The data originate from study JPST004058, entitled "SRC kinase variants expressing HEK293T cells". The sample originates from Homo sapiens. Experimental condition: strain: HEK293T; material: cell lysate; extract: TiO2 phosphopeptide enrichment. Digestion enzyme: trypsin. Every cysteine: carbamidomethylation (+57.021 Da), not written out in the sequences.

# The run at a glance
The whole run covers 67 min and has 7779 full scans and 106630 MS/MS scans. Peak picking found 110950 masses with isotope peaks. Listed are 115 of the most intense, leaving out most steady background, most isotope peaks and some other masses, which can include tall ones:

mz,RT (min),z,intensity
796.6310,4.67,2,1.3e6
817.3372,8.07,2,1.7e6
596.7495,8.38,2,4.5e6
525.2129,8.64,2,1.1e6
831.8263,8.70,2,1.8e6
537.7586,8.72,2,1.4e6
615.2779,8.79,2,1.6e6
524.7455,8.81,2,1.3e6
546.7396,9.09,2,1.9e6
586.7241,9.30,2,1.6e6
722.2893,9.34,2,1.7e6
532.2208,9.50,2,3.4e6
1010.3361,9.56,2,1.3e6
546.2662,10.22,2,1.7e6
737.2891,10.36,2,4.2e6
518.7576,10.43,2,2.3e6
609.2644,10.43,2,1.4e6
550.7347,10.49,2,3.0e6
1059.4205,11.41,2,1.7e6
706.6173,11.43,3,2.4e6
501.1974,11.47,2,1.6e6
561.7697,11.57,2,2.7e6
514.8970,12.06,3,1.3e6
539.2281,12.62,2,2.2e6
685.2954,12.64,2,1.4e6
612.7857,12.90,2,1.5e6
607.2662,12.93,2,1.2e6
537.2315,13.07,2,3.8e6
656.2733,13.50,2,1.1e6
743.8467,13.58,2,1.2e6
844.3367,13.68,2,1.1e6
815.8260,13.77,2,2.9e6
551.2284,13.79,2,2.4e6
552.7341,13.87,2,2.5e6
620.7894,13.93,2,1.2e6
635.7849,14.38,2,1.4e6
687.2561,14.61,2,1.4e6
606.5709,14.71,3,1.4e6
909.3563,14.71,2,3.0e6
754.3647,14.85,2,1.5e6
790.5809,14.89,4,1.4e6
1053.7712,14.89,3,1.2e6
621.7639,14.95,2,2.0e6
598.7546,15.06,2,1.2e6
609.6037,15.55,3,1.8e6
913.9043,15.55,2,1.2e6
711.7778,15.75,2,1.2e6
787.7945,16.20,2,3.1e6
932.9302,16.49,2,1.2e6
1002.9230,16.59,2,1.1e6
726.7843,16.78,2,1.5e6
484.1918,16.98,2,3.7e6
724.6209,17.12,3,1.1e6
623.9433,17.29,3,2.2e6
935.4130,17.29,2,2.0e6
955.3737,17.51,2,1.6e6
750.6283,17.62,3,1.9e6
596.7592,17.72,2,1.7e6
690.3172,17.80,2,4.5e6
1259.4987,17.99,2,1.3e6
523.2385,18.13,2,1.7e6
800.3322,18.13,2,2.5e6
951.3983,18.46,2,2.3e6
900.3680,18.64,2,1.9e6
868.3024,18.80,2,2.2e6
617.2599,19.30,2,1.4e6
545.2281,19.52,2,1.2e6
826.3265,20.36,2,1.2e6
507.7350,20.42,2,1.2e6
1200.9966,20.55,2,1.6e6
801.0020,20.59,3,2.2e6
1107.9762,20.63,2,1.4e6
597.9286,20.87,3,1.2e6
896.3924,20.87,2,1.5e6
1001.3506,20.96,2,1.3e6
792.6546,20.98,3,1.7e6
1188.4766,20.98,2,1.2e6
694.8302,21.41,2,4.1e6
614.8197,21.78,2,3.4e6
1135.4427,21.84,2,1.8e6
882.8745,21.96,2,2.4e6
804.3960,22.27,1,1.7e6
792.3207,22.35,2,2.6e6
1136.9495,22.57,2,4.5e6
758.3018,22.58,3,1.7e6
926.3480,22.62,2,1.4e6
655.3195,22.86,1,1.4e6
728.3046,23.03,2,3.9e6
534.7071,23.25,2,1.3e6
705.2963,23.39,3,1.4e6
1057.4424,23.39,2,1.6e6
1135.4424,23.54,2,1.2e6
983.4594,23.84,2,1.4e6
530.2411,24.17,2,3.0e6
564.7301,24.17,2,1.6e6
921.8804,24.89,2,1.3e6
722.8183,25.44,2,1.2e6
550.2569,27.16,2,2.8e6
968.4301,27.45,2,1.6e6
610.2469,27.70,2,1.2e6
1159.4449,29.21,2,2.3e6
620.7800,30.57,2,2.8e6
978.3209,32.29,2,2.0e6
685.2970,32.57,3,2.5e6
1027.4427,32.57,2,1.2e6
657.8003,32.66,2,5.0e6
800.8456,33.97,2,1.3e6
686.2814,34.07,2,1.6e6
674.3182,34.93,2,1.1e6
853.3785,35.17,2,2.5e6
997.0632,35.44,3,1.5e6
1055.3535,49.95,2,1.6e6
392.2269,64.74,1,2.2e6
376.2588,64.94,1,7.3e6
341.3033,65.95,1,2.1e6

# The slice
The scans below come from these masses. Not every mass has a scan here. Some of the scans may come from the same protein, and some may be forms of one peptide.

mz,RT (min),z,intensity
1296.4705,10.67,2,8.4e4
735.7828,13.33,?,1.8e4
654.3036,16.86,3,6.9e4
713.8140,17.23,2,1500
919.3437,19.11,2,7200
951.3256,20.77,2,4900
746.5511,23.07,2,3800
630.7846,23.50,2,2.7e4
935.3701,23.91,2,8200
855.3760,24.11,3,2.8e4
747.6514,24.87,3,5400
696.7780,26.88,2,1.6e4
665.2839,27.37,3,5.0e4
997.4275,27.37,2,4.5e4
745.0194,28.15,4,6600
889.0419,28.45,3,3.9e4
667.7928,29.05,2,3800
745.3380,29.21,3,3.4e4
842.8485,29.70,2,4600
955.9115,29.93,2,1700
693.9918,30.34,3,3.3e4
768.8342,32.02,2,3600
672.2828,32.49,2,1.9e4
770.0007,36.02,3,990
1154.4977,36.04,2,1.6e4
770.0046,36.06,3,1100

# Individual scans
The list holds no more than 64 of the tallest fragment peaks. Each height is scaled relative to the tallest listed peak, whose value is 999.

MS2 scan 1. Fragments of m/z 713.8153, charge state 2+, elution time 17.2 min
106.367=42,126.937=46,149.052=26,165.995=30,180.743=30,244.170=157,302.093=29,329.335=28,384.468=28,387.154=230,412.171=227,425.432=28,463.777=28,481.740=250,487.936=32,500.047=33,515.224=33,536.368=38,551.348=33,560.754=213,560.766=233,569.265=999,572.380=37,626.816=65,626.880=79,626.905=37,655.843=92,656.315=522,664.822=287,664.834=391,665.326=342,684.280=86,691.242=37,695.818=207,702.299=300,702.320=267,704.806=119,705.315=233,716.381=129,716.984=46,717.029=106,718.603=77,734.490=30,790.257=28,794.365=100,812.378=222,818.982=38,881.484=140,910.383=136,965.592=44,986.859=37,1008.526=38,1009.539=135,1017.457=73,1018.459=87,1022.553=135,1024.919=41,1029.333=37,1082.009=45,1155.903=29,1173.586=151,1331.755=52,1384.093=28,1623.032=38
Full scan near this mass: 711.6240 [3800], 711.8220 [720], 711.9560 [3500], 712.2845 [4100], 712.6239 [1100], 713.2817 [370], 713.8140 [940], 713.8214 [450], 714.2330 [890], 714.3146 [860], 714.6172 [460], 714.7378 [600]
Assigned peaks: 244.170 y2 +PK, 812.378 y7, 569.265 y10²⁺ +PLD, 387.154 b4, 702.299 b7 +LDS, 794.365 y7-H2O, 910.383 y8-NH3, 560.754 y10-NH3²⁺, 684.280 b7-H2O, 664.822 precursor-H3PO4²⁺, 704.806 precursor-H2O²⁺, 705.315 precursor-NH3²⁺, 665.326 precursor-H3PO4²⁺ isotope
Best candidate: SSDPLDSGTRS(ph)PK
Match probability: 0.65
Runners-up: SSDPLDS(ph)GTRSPK, probability 0.15; SSDPLDSGT(ph)RSPK, probability 0.05; another sequence or form, probability 0.15
Too few site-determining ions to place the modification firmly.
From: Synaptojanin-2 (SYNJ2, O15056)

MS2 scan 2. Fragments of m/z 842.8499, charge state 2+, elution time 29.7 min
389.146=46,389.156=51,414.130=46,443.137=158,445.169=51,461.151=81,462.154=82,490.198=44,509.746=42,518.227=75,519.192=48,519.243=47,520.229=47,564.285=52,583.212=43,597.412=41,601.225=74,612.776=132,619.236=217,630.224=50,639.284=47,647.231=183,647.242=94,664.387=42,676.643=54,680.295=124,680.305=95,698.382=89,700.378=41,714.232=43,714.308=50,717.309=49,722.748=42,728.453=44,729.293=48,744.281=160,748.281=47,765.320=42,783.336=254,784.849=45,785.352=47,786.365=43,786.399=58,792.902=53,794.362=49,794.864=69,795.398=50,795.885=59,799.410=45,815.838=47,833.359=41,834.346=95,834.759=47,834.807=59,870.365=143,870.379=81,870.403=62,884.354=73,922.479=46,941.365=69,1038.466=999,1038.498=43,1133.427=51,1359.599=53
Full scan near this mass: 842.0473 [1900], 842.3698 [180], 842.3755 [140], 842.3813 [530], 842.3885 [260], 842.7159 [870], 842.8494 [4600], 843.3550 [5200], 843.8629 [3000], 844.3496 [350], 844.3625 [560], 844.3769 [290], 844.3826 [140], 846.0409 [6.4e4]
Assigned peaks: 639.284 y5, 783.336 y7 +GS, 870.365 y8 +S, 1038.466 y10 +PA, 612.776 y11²⁺ +W, 461.151 b4, 647.231 b5 +W, 744.281 b6 +P, 1133.427 b11, 765.320 y7-H2O, 443.137 b4-H2O, 884.354 b8-H2O, 941.365 b9-H2O, 619.236 a5, 834.346 precursor-NH3²⁺, 389.146 internal SDW
Best candidate: EESDWPASGSSS(ph)PLR
Match probability: 0.75
Runners-up: EESDWPASGSS(ph)SPLR, probability 0.20
Too few site-determining ions to place the modification firmly.
From: PHD finger protein 23 (PHF23, Q9BUL5)

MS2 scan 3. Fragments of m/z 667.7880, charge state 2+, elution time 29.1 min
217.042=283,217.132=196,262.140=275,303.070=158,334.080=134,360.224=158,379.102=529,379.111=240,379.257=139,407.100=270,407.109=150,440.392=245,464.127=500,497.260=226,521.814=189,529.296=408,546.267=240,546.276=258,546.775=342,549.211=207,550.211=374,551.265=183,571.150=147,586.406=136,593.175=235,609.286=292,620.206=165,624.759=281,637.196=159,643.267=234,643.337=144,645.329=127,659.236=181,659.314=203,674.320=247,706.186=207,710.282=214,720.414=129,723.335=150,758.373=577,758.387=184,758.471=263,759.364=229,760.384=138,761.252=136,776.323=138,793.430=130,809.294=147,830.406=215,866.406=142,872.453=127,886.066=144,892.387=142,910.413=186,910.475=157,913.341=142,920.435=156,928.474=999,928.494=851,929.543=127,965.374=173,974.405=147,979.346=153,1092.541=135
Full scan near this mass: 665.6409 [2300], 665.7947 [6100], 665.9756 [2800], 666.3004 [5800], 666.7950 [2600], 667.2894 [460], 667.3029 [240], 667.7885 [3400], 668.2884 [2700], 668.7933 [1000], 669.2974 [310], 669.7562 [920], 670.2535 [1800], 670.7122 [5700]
Assigned peaks: 262.140 y2 +DK, 529.296 y5 +PVA, 758.373 y7 +ND, 928.474 y9 +GI, 407.100 b2 +YY(ph), 464.127 b3 +G, 910.475 y9-H2O, 379.102 a2
Best candidate: YY(ph)GINDPVADK
Match probability: 0.85
Runners-up: Y(ph)YGINDPVADK, probability 0.15
Too few site-determining ions to place the modification firmly.
From: Pre-mRNA-splicing factor RBM22 (RBM22, Q9NW64)

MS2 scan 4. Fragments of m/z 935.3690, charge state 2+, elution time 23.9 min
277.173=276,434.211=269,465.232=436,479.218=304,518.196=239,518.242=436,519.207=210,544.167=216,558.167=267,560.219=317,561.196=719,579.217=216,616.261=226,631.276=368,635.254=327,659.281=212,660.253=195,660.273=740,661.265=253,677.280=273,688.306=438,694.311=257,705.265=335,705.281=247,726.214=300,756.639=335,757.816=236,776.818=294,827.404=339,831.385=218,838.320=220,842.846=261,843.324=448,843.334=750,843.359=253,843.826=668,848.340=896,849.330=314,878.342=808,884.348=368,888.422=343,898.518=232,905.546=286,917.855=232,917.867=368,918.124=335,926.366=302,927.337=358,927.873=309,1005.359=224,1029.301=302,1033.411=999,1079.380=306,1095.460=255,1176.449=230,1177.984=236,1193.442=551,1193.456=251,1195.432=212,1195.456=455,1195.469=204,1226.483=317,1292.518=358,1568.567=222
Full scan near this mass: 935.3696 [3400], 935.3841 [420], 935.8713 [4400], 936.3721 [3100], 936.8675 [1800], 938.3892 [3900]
Assigned peaks: 518.196 y3 +Y(ph)QK, 631.276 y4 +L, 688.306 y5 +G, 848.340 y6 +C, 1033.411 y8 +NA, 1193.442 y9 +C, 1292.518 y10 +V, 878.342 y15²⁺, 677.280 b7, 560.219 b6-H2O, 561.196 b6-NH3, 659.281 b7-H2O, 660.253 b7-NH3, 1005.359 b10-NH3, 926.366 precursor-H2O²⁺
Best candidate: NAN(deam)GGYVCNACGLY(ph)QK
Match probability: 0.80
Runners-up: N(deam)ANGGYVCNACGLY(ph)QK, probability 0.05; another sequence or form, probability 0.15
From: Zinc finger transcription factor Trps1 (TRPS1, Q9UHF7)

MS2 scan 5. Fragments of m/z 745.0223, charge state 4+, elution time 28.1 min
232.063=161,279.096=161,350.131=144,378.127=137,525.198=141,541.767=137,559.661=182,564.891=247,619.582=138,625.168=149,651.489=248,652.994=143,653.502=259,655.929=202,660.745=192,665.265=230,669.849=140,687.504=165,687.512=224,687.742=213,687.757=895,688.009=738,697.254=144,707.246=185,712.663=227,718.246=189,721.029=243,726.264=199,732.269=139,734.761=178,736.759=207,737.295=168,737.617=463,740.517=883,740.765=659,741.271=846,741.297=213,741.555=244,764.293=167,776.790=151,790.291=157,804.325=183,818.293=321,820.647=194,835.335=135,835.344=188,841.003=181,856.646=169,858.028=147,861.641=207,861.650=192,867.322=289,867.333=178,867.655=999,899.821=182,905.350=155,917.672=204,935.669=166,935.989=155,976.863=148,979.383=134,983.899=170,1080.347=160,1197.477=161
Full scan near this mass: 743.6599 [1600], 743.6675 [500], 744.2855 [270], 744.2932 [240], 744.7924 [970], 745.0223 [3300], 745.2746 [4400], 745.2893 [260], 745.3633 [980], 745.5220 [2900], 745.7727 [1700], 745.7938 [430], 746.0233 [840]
Assigned peaks: 905.350 y13²⁺, 655.929 y14³⁺ +R, 737.295 y16³⁺ +ED, 818.293 y17³⁺ +Y(ph), 867.322 y18³⁺ +F, 687.504 y19⁴⁺ +F, 378.127 b3 +DDF, 525.198 b4 +F, 350.131 a3, 740.517 precursor-H2O⁴⁺, 740.765 precursor-NH3⁴⁺
Best candidate: DDFFY(ph)EDRNHDDWSHDY(ph)DNRR
Match probability: 0.65
Runners-up: DDFFYEDRNHDDWS(ph)HDY(ph)DNRR, probability 0.15; DDFFY(ph)EDRNHDDWS(ph)HDYDNRR, probability 0.10
Too few site-determining ions to place the modification firmly.
From: RNA-binding protein 7 (RBM7, Q9Y580)

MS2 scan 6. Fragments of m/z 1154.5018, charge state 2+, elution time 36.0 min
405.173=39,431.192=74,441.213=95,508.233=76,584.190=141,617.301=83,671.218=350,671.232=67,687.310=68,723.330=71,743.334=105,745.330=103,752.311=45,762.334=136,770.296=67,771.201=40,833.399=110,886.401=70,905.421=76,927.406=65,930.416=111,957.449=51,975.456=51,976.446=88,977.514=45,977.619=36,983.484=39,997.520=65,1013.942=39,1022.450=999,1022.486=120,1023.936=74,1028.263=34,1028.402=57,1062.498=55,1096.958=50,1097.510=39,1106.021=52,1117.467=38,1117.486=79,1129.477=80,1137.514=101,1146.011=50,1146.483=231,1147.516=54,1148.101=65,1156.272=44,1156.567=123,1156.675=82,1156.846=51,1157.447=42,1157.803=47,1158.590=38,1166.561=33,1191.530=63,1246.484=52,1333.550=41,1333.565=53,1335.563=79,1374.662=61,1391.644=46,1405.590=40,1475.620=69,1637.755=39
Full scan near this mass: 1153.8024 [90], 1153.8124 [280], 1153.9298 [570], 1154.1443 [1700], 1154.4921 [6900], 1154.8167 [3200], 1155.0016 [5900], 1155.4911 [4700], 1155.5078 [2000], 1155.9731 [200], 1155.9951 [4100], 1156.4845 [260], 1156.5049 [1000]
Assigned peaks: 584.190 y4, 671.218 y5 +S, 770.296 y6 +V, 1117.467 y9 +SLF, 1333.550 y11 +SE, 1475.620 y13 +AA, 930.416 y18²⁺, 1022.450 y20²⁺ +PS, 762.334 b8, 975.456 b11 +AAA, 1062.498 b12 +S, 1191.530 b13 +E, 1391.644 b15 +SL, 1637.755 b17 +FV, 1013.942 y20-NH3²⁺, 431.192 b4-H2O, 687.310 b7-H2O, 745.330 b8-NH3, 886.401 b10-H2O, 957.449 b11-H2O, 441.213 internal PSGQA
Best candidate: YTPSGQAGAAASESLFVSNHAY(ph)
Match probability: 0.90
Runners-up: YTPSGQAGAAASESLFVS(ph)NHAY, probability 0.05
Too few site-determining ions to place the modification firmly.
From: Fructose-bisphosphate aldolase A (ALDOA, P04075)

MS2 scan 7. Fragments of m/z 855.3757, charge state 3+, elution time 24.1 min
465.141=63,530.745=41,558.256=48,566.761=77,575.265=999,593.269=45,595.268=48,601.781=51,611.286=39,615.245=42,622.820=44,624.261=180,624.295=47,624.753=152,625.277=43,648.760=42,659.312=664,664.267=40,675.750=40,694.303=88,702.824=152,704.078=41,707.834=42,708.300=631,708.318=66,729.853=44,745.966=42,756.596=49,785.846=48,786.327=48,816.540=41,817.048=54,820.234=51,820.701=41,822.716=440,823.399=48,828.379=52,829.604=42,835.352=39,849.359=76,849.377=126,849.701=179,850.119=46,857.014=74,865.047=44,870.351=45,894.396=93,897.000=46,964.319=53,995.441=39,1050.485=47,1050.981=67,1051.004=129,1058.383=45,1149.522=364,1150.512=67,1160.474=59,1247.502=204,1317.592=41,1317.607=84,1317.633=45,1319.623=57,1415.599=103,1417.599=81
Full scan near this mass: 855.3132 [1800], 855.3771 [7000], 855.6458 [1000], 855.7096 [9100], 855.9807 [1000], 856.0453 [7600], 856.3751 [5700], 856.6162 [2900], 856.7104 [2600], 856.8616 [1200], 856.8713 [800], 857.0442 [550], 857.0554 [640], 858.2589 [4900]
Assigned peaks: 593.269 y5, 894.396 y8 +TAE, 995.441 y9 +T, 1149.522 y11 +PG, 575.265 y11²⁺, 1317.607 y13 +PA, 659.312 y13²⁺, 702.824 y14²⁺ +S, 1050.485 y20²⁺, 465.141 b4, 1160.474 b10, 1247.502 b11 +S, 624.261 b11²⁺, 1415.599 b13 +PA, 708.300 b13²⁺, 601.781 y12-H2O²⁺, 694.303 y14-NH3²⁺, 615.245 b11-H2O²⁺, 664.267 b12-NH3²⁺, 707.834 b14-H3PO4²⁺, 822.716 precursor-H3PO4³⁺, 849.377 precursor-H2O³⁺, 849.701 precursor-NH3³⁺, 1050.981 y20²⁺ isotope
Best candidate: AS(ph)PEPQRENASPAPGTTAEEAMSR
Match probability: 0.90
From: Large proline-rich protein BAG6 (BAG6, P46379)

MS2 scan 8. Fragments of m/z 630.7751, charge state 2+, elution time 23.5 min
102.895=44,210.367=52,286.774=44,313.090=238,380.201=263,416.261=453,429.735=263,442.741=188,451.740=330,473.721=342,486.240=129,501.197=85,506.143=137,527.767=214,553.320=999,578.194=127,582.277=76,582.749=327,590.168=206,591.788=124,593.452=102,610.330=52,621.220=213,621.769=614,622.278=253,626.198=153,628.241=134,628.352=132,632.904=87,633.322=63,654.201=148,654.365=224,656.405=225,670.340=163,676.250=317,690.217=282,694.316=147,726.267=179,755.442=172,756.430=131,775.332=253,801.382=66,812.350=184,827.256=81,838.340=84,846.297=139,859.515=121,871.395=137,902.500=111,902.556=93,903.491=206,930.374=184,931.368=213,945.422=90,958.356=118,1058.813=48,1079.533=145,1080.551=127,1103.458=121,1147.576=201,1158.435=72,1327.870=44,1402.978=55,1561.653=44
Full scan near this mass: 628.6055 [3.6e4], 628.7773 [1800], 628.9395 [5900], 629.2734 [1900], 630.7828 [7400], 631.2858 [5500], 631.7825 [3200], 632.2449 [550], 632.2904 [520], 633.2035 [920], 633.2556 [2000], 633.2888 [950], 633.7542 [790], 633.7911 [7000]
Assigned peaks: 416.261 y3 +IQR, 553.320 y4 +H, 654.365 y5 +T, 902.500 y7 +FT, 451.740 y7²⁺, 958.356 b7, 442.741 y7-H2O²⁺, 690.217 b5-H2O, 930.374 a7, 621.769 precursor-H2O²⁺
Best candidate: Y(ph)DFTTHIQR
Match probability: 0.95
Runners-up: YDFT(ph)THIQR, probability 0.05
Too few site-determining ions to place the modification firmly.
From: Zinc finger transcription factor Trps1 (TRPS1, Q9UHF7)

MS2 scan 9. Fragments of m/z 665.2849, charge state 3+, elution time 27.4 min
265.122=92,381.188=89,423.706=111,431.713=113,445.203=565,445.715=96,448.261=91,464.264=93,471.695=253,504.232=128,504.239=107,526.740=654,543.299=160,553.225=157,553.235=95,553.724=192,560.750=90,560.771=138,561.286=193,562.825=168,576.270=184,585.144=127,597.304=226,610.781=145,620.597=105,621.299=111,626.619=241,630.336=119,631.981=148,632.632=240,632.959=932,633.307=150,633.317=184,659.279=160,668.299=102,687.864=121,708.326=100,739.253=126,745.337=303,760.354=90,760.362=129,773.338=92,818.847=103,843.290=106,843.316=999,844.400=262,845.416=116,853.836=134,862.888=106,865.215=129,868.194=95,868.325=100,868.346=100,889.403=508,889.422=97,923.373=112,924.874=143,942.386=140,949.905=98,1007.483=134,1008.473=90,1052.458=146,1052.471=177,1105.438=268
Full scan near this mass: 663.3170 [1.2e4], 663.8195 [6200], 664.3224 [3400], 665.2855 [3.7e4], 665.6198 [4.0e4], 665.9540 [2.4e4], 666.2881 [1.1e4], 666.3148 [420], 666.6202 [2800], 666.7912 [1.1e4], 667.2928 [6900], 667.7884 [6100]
Assigned peaks: 561.286 y5, 843.316 y7 +S(ph)D, 942.386 y8 +V, 471.695 y8²⁺, 1105.438 y9 +Y, 553.225 y9²⁺, 597.304 b5, 760.362 b6 +Y, 889.403 b7 +E, 445.203 b7²⁺, 1052.471 b8 +Y, 526.740 b8²⁺, 576.270 b9²⁺ +V, 745.337 y7-H3PO4, 844.400 y8-H3PO4, 1007.483 y9-H3PO4, 504.239 y9-H3PO4²⁺, 610.781 b10-H3PO4²⁺, 668.299 b11-H3PO4²⁺, 818.847 b14-H3PO4²⁺, 632.632 precursor-H3PO4³⁺, 659.279 precursor-H2O³⁺, 553.724 y9²⁺ isotope
Best candidate: PVRDEYEYVS(ph)DDGELK
Match probability: 0.99
From: Lysine-specific demethylase PHF2 (PHF2, O75151)

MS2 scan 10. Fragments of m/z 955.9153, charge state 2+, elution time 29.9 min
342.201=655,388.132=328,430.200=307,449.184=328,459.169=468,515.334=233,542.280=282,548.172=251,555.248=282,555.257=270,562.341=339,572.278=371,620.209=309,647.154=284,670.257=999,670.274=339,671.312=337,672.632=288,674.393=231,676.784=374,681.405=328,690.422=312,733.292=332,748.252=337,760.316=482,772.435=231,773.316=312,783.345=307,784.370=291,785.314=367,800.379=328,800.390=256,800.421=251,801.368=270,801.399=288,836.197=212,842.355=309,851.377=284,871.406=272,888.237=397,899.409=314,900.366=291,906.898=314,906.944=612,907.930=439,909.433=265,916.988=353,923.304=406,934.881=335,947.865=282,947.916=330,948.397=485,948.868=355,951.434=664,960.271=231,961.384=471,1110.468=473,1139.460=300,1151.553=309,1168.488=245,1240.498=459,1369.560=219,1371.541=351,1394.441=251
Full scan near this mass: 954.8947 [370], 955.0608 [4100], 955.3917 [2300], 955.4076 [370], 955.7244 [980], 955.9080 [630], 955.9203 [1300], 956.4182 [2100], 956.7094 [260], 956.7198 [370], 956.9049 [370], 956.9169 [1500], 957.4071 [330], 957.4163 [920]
Assigned peaks: 670.257 y5, 783.345 y6 +L, 951.434 y8 +PA, 1240.498 y10 +EC, 1369.560 y11 +E, 785.314 y13²⁺ +AE, 342.201 b3 +EVL, 542.280 b5 +AE, 671.312 b6 +E, 800.379 b7 +E, 572.278 y5-H3PO4, 1110.468 b10-H2O, 388.132 internal EEE, 459.169 internal AEEE
Best candidate: EVLAEEECPALGT(ph)QER
Match probability: 0.90
From: Zinc finger protein 316 (ZNF316, A6NFI3)

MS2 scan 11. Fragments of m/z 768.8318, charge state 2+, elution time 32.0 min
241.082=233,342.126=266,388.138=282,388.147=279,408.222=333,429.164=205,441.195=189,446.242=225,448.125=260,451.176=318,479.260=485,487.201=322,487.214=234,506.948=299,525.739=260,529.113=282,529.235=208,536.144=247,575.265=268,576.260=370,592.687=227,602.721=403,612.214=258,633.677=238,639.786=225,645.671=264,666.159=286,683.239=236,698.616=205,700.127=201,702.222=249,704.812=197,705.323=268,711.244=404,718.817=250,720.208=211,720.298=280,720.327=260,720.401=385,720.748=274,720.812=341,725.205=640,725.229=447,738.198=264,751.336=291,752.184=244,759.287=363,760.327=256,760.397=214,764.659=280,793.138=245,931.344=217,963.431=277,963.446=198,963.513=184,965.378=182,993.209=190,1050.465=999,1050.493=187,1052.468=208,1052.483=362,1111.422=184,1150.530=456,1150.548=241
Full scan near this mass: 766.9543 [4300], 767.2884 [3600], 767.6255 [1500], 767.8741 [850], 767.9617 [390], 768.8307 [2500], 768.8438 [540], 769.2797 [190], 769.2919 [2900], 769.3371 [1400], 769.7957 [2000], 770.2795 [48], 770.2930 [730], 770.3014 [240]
Assigned peaks: 408.222 y3 +FNK, 479.260 y4 +A, 720.401 y6 +QL, 963.431 y7 +Y(ph), 1050.465 y8 +S, 525.739 y8²⁺, 575.265 y9²⁺ +V, 639.786 y10²⁺ +E, 388.138 b3 +EEE, 487.201 b4 +V, 241.082 b2-H2O, 1111.422 b9-H2O, 760.327 precursor-NH3²⁺
Best candidate: EEEVSY(ph)QLAFNK
Match probability: 0.98
From: Exocyst complex component 1 (EXOC1, Q9NV70)

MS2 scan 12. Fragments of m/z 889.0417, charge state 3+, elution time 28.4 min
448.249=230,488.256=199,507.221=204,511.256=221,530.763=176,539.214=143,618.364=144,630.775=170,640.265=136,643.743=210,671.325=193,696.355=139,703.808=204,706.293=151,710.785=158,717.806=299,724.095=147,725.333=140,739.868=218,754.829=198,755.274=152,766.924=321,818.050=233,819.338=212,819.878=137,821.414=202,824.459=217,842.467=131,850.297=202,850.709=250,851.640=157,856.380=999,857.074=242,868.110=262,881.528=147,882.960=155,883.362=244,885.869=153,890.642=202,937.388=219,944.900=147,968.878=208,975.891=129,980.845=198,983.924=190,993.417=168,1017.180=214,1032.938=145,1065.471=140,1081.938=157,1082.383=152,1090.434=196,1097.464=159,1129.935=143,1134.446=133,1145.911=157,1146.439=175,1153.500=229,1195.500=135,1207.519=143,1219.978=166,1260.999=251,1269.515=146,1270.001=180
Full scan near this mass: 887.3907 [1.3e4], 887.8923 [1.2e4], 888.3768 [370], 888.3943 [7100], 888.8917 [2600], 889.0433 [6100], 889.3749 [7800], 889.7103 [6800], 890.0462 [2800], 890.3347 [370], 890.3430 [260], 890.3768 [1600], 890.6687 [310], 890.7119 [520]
Assigned peaks: 1032.938 y17²⁺, 1090.434 y18²⁺ +D, 842.467 b7, 754.829 b13²⁺, 819.338 b14²⁺ +E, 983.924 y17-H3PO4²⁺, 1081.938 y18-NH3²⁺, 1146.439 y19-NH3²⁺, 696.355 b6-H2O, 824.459 b7-H2O, 448.249 b8-H2O²⁺, 975.891 b17-H3PO4²⁺, 1153.500 b20-H3PO4²⁺, 856.380 precursor-H3PO4³⁺, 883.362 precursor-NH3³⁺
Best candidate: KVEEDLKADEPS(ph)SEES(ph)DLEIDK
Match probability: 0.35
Runners-up: KVEEDLKADEPSS(ph)EES(ph)DLEIDK, probability 0.35; KVEEDLKADEPS(ph)S(ph)EESDLEIDK, probability 0.20
Too few site-determining ions to place the modification firmly.
From: Hsc70-interacting protein (ST13, P50502) (or a close relative)

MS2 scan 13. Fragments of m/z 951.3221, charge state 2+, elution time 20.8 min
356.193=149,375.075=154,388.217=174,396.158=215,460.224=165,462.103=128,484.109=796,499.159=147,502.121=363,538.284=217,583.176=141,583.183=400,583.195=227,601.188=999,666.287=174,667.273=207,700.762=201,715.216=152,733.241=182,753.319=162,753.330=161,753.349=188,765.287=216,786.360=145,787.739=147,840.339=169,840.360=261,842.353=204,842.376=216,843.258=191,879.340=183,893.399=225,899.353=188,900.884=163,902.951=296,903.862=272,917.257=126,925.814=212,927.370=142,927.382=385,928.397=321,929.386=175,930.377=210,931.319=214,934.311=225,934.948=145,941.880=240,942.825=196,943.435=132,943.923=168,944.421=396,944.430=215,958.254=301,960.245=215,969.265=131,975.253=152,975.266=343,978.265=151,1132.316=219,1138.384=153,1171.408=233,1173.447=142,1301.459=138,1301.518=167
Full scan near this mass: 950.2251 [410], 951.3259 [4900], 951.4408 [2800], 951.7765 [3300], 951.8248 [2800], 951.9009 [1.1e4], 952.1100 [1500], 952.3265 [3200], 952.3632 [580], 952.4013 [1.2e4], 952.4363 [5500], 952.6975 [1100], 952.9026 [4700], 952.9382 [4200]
Assigned peaks: 666.287 y5, 753.319 y6 +S, 840.360 y7 +S, 927.382 y8 +S, 1301.459 y10 +MY(ph), 700.762 y11²⁺ +V, 765.287 y12²⁺ +E, 502.121 b3 +EY(ph)E, 601.188 b4 +V, 975.266 b6 +MY(ph), 484.109 b3-H2O, 583.183 b4-H2O
Best candidate: EY(ph)EVMY(ph)SSSCETTR
Match probability: 0.99
From: La-related protein 4 (LARP4, Q71RC2)

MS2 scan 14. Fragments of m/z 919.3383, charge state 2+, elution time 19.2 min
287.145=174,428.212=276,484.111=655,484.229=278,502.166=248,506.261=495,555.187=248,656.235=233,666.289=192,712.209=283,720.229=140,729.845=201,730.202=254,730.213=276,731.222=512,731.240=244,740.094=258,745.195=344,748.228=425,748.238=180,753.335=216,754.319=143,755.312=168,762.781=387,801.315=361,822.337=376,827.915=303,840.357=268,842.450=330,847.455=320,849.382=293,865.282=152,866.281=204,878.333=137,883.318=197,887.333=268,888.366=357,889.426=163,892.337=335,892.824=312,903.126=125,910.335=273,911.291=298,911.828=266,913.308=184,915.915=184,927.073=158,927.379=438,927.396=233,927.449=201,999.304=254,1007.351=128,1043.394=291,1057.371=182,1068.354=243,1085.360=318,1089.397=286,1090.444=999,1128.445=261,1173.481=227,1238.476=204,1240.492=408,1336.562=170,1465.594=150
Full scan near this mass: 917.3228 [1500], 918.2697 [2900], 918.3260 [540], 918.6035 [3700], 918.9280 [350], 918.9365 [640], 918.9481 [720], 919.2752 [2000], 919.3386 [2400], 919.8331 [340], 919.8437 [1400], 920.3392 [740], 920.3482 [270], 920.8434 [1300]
Against scan 13, this peptide measures about 63.97 Da lighter. Shared peaks include that scan's y5, y7 and y8. Shifted by that mass: scan 13's b6 to 911.291.
Assigned peaks: 506.261 y4, 666.289 y5 +C, 840.357 y7 +SS, 927.379 y8 +S, 1090.444 y9 +Y, 1336.562 y11 +VM(ox), 1465.594 y12 +E, 748.228 b5, 911.291 b6 +Y, 1085.360 b8 +SS, 822.337 y7-H2O, 1173.481 y10-CH4SO, 484.111 b3-H2O, 730.213 b5-H2O, 720.229 a5, 887.333 precursor-CH4SO²⁺, 910.335 precursor-H2O²⁺
Best candidate: EY(ph)EVM(ox)YSSSCETTR
Match probability: 0.99
From: La-related protein 4 (LARP4, Q71RC2)

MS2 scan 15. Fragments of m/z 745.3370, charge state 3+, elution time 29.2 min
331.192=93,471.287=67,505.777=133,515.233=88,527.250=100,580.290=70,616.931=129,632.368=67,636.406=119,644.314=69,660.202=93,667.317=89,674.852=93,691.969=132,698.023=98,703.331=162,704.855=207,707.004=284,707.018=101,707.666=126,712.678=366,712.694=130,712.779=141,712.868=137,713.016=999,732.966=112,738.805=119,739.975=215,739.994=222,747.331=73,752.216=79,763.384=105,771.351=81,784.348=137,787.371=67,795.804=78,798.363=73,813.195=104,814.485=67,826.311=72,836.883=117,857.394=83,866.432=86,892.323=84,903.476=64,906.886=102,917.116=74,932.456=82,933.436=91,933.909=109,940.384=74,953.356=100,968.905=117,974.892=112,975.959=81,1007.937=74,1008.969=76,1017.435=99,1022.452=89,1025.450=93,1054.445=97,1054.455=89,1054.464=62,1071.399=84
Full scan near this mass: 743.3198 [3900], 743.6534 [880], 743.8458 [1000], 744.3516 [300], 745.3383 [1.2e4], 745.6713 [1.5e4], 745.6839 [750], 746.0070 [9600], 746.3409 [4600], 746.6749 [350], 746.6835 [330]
Assigned peaks: 667.317 y5, 527.250 y8²⁺ +TRE, 704.855 y11²⁺ +IEI, 826.311 b7, 784.348 b13²⁺, 975.959 y16-H3PO4²⁺, 857.394 b15-H3PO4²⁺, 712.678 precursor-H3PO4³⁺
Best candidate: KGES(ph)QTDIEITREEDFTR
Match probability: 0.65
Runners-up: KGESQT(ph)DIEITREEDFTR, probability 0.25
Too few site-determining ions to place the modification firmly.
From: T-complex protein 1 subunit gamma (CCT3, P49368)

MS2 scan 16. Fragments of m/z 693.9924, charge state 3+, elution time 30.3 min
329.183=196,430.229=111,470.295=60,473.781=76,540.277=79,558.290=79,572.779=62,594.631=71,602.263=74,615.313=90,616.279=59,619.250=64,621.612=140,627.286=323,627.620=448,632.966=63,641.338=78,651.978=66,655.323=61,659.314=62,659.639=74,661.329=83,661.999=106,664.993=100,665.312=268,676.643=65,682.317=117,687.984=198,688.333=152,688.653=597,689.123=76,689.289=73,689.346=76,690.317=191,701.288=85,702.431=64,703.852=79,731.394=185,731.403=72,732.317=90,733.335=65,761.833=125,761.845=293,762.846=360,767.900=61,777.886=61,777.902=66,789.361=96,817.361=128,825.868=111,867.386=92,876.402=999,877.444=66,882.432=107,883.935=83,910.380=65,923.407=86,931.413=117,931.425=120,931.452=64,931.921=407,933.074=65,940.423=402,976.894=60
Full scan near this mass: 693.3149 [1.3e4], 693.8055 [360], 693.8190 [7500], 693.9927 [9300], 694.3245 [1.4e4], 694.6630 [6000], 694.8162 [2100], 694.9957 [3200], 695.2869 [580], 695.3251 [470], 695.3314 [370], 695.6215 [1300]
Assigned peaks: 731.394 y6, 733.335 y12²⁺, 761.845 y13²⁺ +G, 825.868 y14²⁺ +Q, 876.402 y15²⁺ +T, 940.423 y16²⁺ +Q, 627.286 y16³⁺, 329.183 b3 +SLQ, 430.229 b4 +T, 558.290 b5 +Q, 615.313 b6 +G, 789.361 b8 +SS, 732.317 b13²⁺, 817.361 y14-NH3²⁺, 867.386 y15-H2O²⁺, 931.425 y16-H2O²⁺, 931.921 y16-NH3²⁺, 540.277 b5-H2O, 661.329 precursor-H3PO4³⁺, 687.984 precursor-H2O³⁺, 627.620 y16³⁺ isotope
Best candidate: SLQTQGSSHET(ph)LNIVEEK
Match probability: 0.55
Runners-up: SLQTQGSS(ph)HETLNIVEEK, probability 0.15; SLQTQGS(ph)SHETLNIVEEK, probability 0.15; another sequence or form, probability 0.15
Too few site-determining ions to place the modification firmly.
From: Band 4.1-like protein 2 (EPB41L2, O43491)

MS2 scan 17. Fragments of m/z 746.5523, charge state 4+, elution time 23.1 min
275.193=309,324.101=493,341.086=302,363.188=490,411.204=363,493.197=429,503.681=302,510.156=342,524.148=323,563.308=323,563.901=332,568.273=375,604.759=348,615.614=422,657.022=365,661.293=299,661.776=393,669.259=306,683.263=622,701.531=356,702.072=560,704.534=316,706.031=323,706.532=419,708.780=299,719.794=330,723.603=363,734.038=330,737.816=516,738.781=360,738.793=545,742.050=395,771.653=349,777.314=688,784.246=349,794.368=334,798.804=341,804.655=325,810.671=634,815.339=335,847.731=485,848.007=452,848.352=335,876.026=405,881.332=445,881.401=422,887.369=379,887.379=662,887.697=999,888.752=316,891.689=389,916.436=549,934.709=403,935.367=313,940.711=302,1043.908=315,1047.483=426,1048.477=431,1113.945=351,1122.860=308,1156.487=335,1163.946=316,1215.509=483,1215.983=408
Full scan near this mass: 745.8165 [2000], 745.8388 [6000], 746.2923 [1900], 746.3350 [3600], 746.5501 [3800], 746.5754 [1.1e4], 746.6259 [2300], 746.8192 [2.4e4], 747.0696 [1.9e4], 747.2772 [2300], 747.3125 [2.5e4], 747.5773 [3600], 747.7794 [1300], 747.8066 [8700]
Assigned peaks: 363.188 y3 +ESK, 563.308 y5 +SL, 916.436 y8 +DTH, 1047.483 y9 +M, 563.901 y15³⁺, 1215.509 y23²⁺, 810.671 y23³⁺, 887.369 y25³⁺ +TE, 940.711 y26³⁺ +C, 324.101 b2 +YC, 742.050 precursor-H2O⁴⁺, 887.697 y25³⁺ isotope, 1048.477 y9 isotope
Best candidate: YCTETSGVHGDSPY(ph)GSGTMDTHSLESK
Match probability: 0.50
Runners-up: YCTETSGVHGDS(ph)PYGSGTMDTHSLESK, probability 0.25; YCTETS(ph)GVHGDSPYGSGTMDTHSLESK, probability 0.05; YCTETSGVHGDSPYGS(ph)GTMDTHSLESK, probability 0.05; another sequence or form, probability 0.15
Too few site-determining ions to place the modification firmly.
From: Supervillin (SVIL, O95425)

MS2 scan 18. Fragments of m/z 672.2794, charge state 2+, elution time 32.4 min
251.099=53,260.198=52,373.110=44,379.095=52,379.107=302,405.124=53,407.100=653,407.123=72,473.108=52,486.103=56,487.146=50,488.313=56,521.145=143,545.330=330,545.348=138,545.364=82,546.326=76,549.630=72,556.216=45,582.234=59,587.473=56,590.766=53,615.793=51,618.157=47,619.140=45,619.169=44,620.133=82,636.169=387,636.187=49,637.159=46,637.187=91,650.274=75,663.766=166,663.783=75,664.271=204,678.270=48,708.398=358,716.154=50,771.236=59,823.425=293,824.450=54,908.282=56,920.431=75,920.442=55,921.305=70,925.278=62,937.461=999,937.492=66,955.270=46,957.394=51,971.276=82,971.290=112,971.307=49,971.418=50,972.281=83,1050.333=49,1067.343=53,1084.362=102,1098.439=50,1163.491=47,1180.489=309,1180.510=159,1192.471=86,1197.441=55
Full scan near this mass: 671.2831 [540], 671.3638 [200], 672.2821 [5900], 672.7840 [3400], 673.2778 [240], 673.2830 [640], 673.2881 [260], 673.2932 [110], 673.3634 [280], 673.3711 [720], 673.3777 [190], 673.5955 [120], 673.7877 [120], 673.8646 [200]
Assigned peaks: 260.198 y2 +IK, 488.313 y4 +DI, 545.330 y5 +G, 708.398 y6 +Y, 823.425 y7 +D, 937.461 y8 +N, 407.100 b2 +Y(ph)Y, 521.145 b3 +N, 636.169 b4 +D, 971.276 b7 +YGD, 1084.362 b8 +I, 1197.441 b9 +I, 920.431 y8-NH3, 618.157 b4-H2O, 619.140 b4-NH3, 1067.343 b8-NH3, 379.107 a2, 663.766 precursor-NH3²⁺, 664.271 precursor-NH3²⁺ isotope
Best candidate: Y(ph)YNDYGDIIK
Match probability: 0.75
Runners-up: YY(ph)NDYGDIIK, probability 0.25
Too few site-determining ions to place the modification firmly.
From: Cohesin subunit SA-2 (STAG2, Q8N3U4) (or a close relative)

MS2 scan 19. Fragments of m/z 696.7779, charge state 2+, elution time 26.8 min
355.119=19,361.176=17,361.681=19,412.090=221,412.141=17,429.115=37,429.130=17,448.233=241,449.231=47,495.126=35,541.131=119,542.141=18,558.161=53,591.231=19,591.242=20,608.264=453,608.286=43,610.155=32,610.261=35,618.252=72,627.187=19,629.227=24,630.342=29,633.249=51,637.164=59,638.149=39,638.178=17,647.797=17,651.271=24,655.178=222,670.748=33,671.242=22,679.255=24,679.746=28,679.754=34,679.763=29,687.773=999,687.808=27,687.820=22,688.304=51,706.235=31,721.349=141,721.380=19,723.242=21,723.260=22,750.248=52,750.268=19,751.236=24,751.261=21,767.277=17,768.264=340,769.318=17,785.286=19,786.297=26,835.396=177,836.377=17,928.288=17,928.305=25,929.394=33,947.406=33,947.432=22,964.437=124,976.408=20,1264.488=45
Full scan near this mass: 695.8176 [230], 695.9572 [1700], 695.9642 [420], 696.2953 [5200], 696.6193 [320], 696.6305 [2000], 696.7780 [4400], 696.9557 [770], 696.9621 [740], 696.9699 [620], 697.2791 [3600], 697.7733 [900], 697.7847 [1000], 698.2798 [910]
Assigned peaks: 448.233 y3 +CLR, 608.264 y4 +C, 721.349 y5 +L, 361.176 y5²⁺, 835.396 y6 +N, 964.437 y7 +E, 1264.488 y9 +GY(ph), 429.115 b3 +QGY(ph), 558.161 b4 +E, 785.286 b6 +NL, 591.242 y4-NH3, 947.406 y7-NH3, 412.090 b3-NH3, 541.131 b4-NH3, 655.178 b5-NH3, 767.277 b6-H2O, 768.264 b6-NH3, 928.288 b7-NH3, 647.797 precursor-H3PO4²⁺, 687.773 precursor-H2O²⁺
Best candidate: QGY(ph)ENLCCLR
Match probability: 0.99
From: Protein BUD31 homolog (BUD31, P41223)

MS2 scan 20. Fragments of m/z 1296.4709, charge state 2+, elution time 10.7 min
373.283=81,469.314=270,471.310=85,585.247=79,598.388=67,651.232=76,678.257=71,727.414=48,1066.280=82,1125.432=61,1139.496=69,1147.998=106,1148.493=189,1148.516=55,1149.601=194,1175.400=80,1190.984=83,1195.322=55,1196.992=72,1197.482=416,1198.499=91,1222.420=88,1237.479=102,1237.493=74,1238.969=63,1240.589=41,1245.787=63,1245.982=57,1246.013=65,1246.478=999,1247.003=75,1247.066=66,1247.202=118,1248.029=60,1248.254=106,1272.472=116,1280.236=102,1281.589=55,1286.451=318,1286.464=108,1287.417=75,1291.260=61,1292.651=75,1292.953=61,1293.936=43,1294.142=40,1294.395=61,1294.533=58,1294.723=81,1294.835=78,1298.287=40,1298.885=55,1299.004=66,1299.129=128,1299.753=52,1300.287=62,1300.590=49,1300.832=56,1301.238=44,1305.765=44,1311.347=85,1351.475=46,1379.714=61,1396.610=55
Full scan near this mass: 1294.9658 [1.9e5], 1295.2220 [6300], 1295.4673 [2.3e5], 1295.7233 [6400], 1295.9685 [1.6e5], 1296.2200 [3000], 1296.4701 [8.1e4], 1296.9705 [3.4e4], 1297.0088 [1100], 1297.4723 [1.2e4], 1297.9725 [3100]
Assigned peaks: no ion series assigned
Best candidate: no peptide assigned

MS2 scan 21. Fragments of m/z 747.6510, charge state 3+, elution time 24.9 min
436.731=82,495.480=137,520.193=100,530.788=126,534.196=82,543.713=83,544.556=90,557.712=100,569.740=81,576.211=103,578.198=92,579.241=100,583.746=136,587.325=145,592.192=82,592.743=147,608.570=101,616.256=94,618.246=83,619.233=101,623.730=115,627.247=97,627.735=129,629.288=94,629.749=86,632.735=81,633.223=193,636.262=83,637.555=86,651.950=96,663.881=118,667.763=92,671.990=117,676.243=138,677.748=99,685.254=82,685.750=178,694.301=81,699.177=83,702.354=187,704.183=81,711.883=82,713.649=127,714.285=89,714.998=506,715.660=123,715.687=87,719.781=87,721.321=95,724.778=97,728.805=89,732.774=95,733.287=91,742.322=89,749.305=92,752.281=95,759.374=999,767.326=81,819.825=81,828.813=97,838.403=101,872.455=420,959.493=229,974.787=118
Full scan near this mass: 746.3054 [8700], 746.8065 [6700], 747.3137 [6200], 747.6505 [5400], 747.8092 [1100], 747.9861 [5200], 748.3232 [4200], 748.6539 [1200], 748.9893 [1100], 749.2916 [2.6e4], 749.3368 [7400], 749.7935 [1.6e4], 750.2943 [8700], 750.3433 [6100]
Assigned peaks: 587.325 y5, 702.354 y6 +D, 759.374 y7 +G, 872.455 y8 +L, 436.731 y8²⁺, 959.493 y9 +S, 592.192 b12²⁺, 685.254 b14²⁺ +VS, 592.743 b13-H3PO4²⁺, 632.735 b13-H2O²⁺, 636.262 b14-H3PO4²⁺, 676.243 b14-H2O²⁺, 732.774 b15-H2O²⁺, 721.321 b16-H3PO4²⁺, 714.998 precursor-H3PO4³⁺
Best candidate: S(ph)SGGSEHSTEGSVSLGDGQLNR
Match probability: 0.15
Runners-up: SSGGS(ph)EHSTEGSVSLGDGQLNR, probability 0.15; SSGGSEHS(ph)TEGSVSLGDGQLNR, probability 0.15; SS(ph)GGSEHSTEGSVSLGDGQLNR, probability 0.15; another sequence or form, probability 0.40
Too few site-determining ions to place the modification firmly.
From: La-related protein 4 (LARP4, Q71RC2), if the peptide is right

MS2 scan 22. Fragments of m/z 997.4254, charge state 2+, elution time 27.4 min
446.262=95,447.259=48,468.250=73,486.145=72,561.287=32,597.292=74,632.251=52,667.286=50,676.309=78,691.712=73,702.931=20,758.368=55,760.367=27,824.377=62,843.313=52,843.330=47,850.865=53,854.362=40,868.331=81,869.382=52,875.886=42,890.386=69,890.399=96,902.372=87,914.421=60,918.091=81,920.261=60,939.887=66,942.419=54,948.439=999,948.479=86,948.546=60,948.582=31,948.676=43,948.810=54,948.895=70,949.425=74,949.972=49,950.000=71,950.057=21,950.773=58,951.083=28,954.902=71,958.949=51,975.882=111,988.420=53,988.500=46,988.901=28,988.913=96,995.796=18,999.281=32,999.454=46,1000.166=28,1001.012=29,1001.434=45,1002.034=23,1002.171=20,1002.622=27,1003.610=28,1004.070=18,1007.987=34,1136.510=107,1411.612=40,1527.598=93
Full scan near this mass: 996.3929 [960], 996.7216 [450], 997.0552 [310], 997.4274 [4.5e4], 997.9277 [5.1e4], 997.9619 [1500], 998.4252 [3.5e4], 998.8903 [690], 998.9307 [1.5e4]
Same neutral mass as scan 9, at another charge and at about the same time. The peaks in common include scan 9's b5, b6, y5 and y7.
Assigned peaks: 446.262 y4, 561.287 y5 +D, 676.309 y6 +D, 843.313 y7 +S(ph), 948.895 y15²⁺, 468.250 b4, 597.292 b5 +E, 760.367 b6 +Y, 1136.510 y10-H3PO4, 939.887 y15-H2O²⁺, 948.439 precursor-H3PO4²⁺, 988.420 precursor-H2O²⁺, 988.913 precursor-NH3²⁺
Best candidate: PVRDEYEYVS(ph)DDGELK
Match probability: 0.95
From: Lysine-specific demethylase PHF2 (PHF2, O75151)

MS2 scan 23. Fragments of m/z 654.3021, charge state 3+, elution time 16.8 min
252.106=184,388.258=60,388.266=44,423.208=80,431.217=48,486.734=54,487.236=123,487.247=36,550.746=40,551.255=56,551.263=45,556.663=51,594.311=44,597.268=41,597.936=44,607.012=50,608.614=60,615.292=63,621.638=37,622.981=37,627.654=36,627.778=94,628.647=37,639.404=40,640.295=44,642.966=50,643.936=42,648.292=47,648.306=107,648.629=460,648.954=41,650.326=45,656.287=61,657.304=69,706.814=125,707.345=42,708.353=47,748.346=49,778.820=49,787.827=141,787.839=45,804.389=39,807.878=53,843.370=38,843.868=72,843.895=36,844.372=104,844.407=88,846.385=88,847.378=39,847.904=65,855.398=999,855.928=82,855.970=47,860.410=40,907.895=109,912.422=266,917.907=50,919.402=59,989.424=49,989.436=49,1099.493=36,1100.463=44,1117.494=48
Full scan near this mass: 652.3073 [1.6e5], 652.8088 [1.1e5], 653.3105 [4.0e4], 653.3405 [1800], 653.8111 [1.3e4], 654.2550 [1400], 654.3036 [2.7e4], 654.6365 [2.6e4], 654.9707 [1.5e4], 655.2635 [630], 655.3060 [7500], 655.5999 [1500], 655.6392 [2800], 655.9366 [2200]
Assigned peaks: 388.258 y3 +LQK, 989.436 y7, 1117.494 y8 +Q, 627.778 y9²⁺ +H, 656.287 y10²⁺ +G, 706.814 y11²⁺ +T, 855.398 y14²⁺ +PTV, 912.422 y15²⁺ +N, 608.614 y15³⁺, 252.106 b2 +HN, 650.326 b6, 707.345 b7 +G, 844.407 b8 +H, 486.734 b9²⁺ +Q, 551.255 b10²⁺ +E, 615.292 b11²⁺ +Q, 843.868 b14²⁺ +TY(ph)L, 907.895 b15²⁺ +Q, 843.370 y6-NH3, 1099.493 y8-H2O, 1100.463 y8-NH3, 846.385 y14-H2O²⁺, 657.304 b12-NH3²⁺, 778.820 b13-NH3²⁺, 621.638 precursor-H3PO4³⁺, 648.292 precursor-H2O³⁺, 648.629 precursor-NH3³⁺, 844.372 b14²⁺ isotope
Best candidate: HNPTVTGHQEQTY(ph)LQK
Match probability: 0.99
From: La-related protein 4 (LARP4, Q71RC2)

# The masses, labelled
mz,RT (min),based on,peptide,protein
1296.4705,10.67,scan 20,no label,-
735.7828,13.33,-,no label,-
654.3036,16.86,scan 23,HNPTVTGHQEQTY(ph)LQK,LARP4
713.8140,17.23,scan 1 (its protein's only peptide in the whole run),SSDPLDSGTRS(ph)PK (site uncertain),SYNJ2 (rests on one peptide)
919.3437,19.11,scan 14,EY(ph)EVM(ox)YSSSCETTR,LARP4
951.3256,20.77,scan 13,EY(ph)EVMY(ph)SSSCETTR,LARP4
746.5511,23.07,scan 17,YCTETSGVHGDSPY(ph)GSGTMDTHSLESK (site uncertain),SVIL
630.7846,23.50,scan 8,Y(ph)DFTTHIQR (site uncertain),TRPS1
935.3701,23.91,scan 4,NAN(deam)GGYVCNACGLY(ph)QK (uncertain),TRPS1
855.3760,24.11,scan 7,AS(ph)PEPQRENASPAPGTTAEEAMSR,BAG6
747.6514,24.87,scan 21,S(ph)SGGSEHSTEGSVSLGDGQLNR (only a guess),"LARP4, if the peptide is right"
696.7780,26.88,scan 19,QGY(ph)ENLCCLR,BUD31
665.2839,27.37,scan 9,PVRDEYEYVS(ph)DDGELK,PHF2
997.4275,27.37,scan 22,PVRDEYEYVS(ph)DDGELK,PHF2
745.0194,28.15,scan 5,DDFFY(ph)EDRNHDDWSHDY(ph)DNRR (site uncertain),RBM7
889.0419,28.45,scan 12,KVEEDLKADEPS(ph)SEES(ph)DLEIDK (site uncertain),ST13 (or a close relative)
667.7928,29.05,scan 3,YY(ph)GINDPVADK (site uncertain),RBM22
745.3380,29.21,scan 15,KGES(ph)QTDIEITREEDFTR (site uncertain),CCT3
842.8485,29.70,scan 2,EESDWPASGSSS(ph)PLR (site uncertain),PHF23
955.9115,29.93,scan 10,EVLAEEECPALGT(ph)QER,ZNF316
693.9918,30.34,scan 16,SLQTQGSSHET(ph)LNIVEEK (site uncertain),EPB41L2
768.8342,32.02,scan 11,EEEVSY(ph)QLAFNK,EXOC1
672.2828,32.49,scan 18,Y(ph)YNDYGDIIK (site uncertain),STAG2 (or a close relative)
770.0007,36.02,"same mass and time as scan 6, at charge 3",YTPSGQAGAAASESLFVSNHAY(ph) (site uncertain),ALDOA
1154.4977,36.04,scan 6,YTPSGQAGAAASESLFVSNHAY(ph) (site uncertain),ALDOA
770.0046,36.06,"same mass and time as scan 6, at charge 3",YTPSGQAGAAASESLFVSNHAY(ph) (site uncertain),ALDOA

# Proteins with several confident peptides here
- Scans 4 and 8: 2 peptides of Zinc finger transcription factor Trps1 (TRPS1, Q9UHF7). These scans cover residues 910-925 and 1256-1264 of its 1281 residues.
- Scans 13, 14 and 23: 2 peptides of La-related protein 4 (LARP4, Q71RC2). These scans cover residues 67-80 and 413-428 of its 724 residues. Scan 21 may belong here too.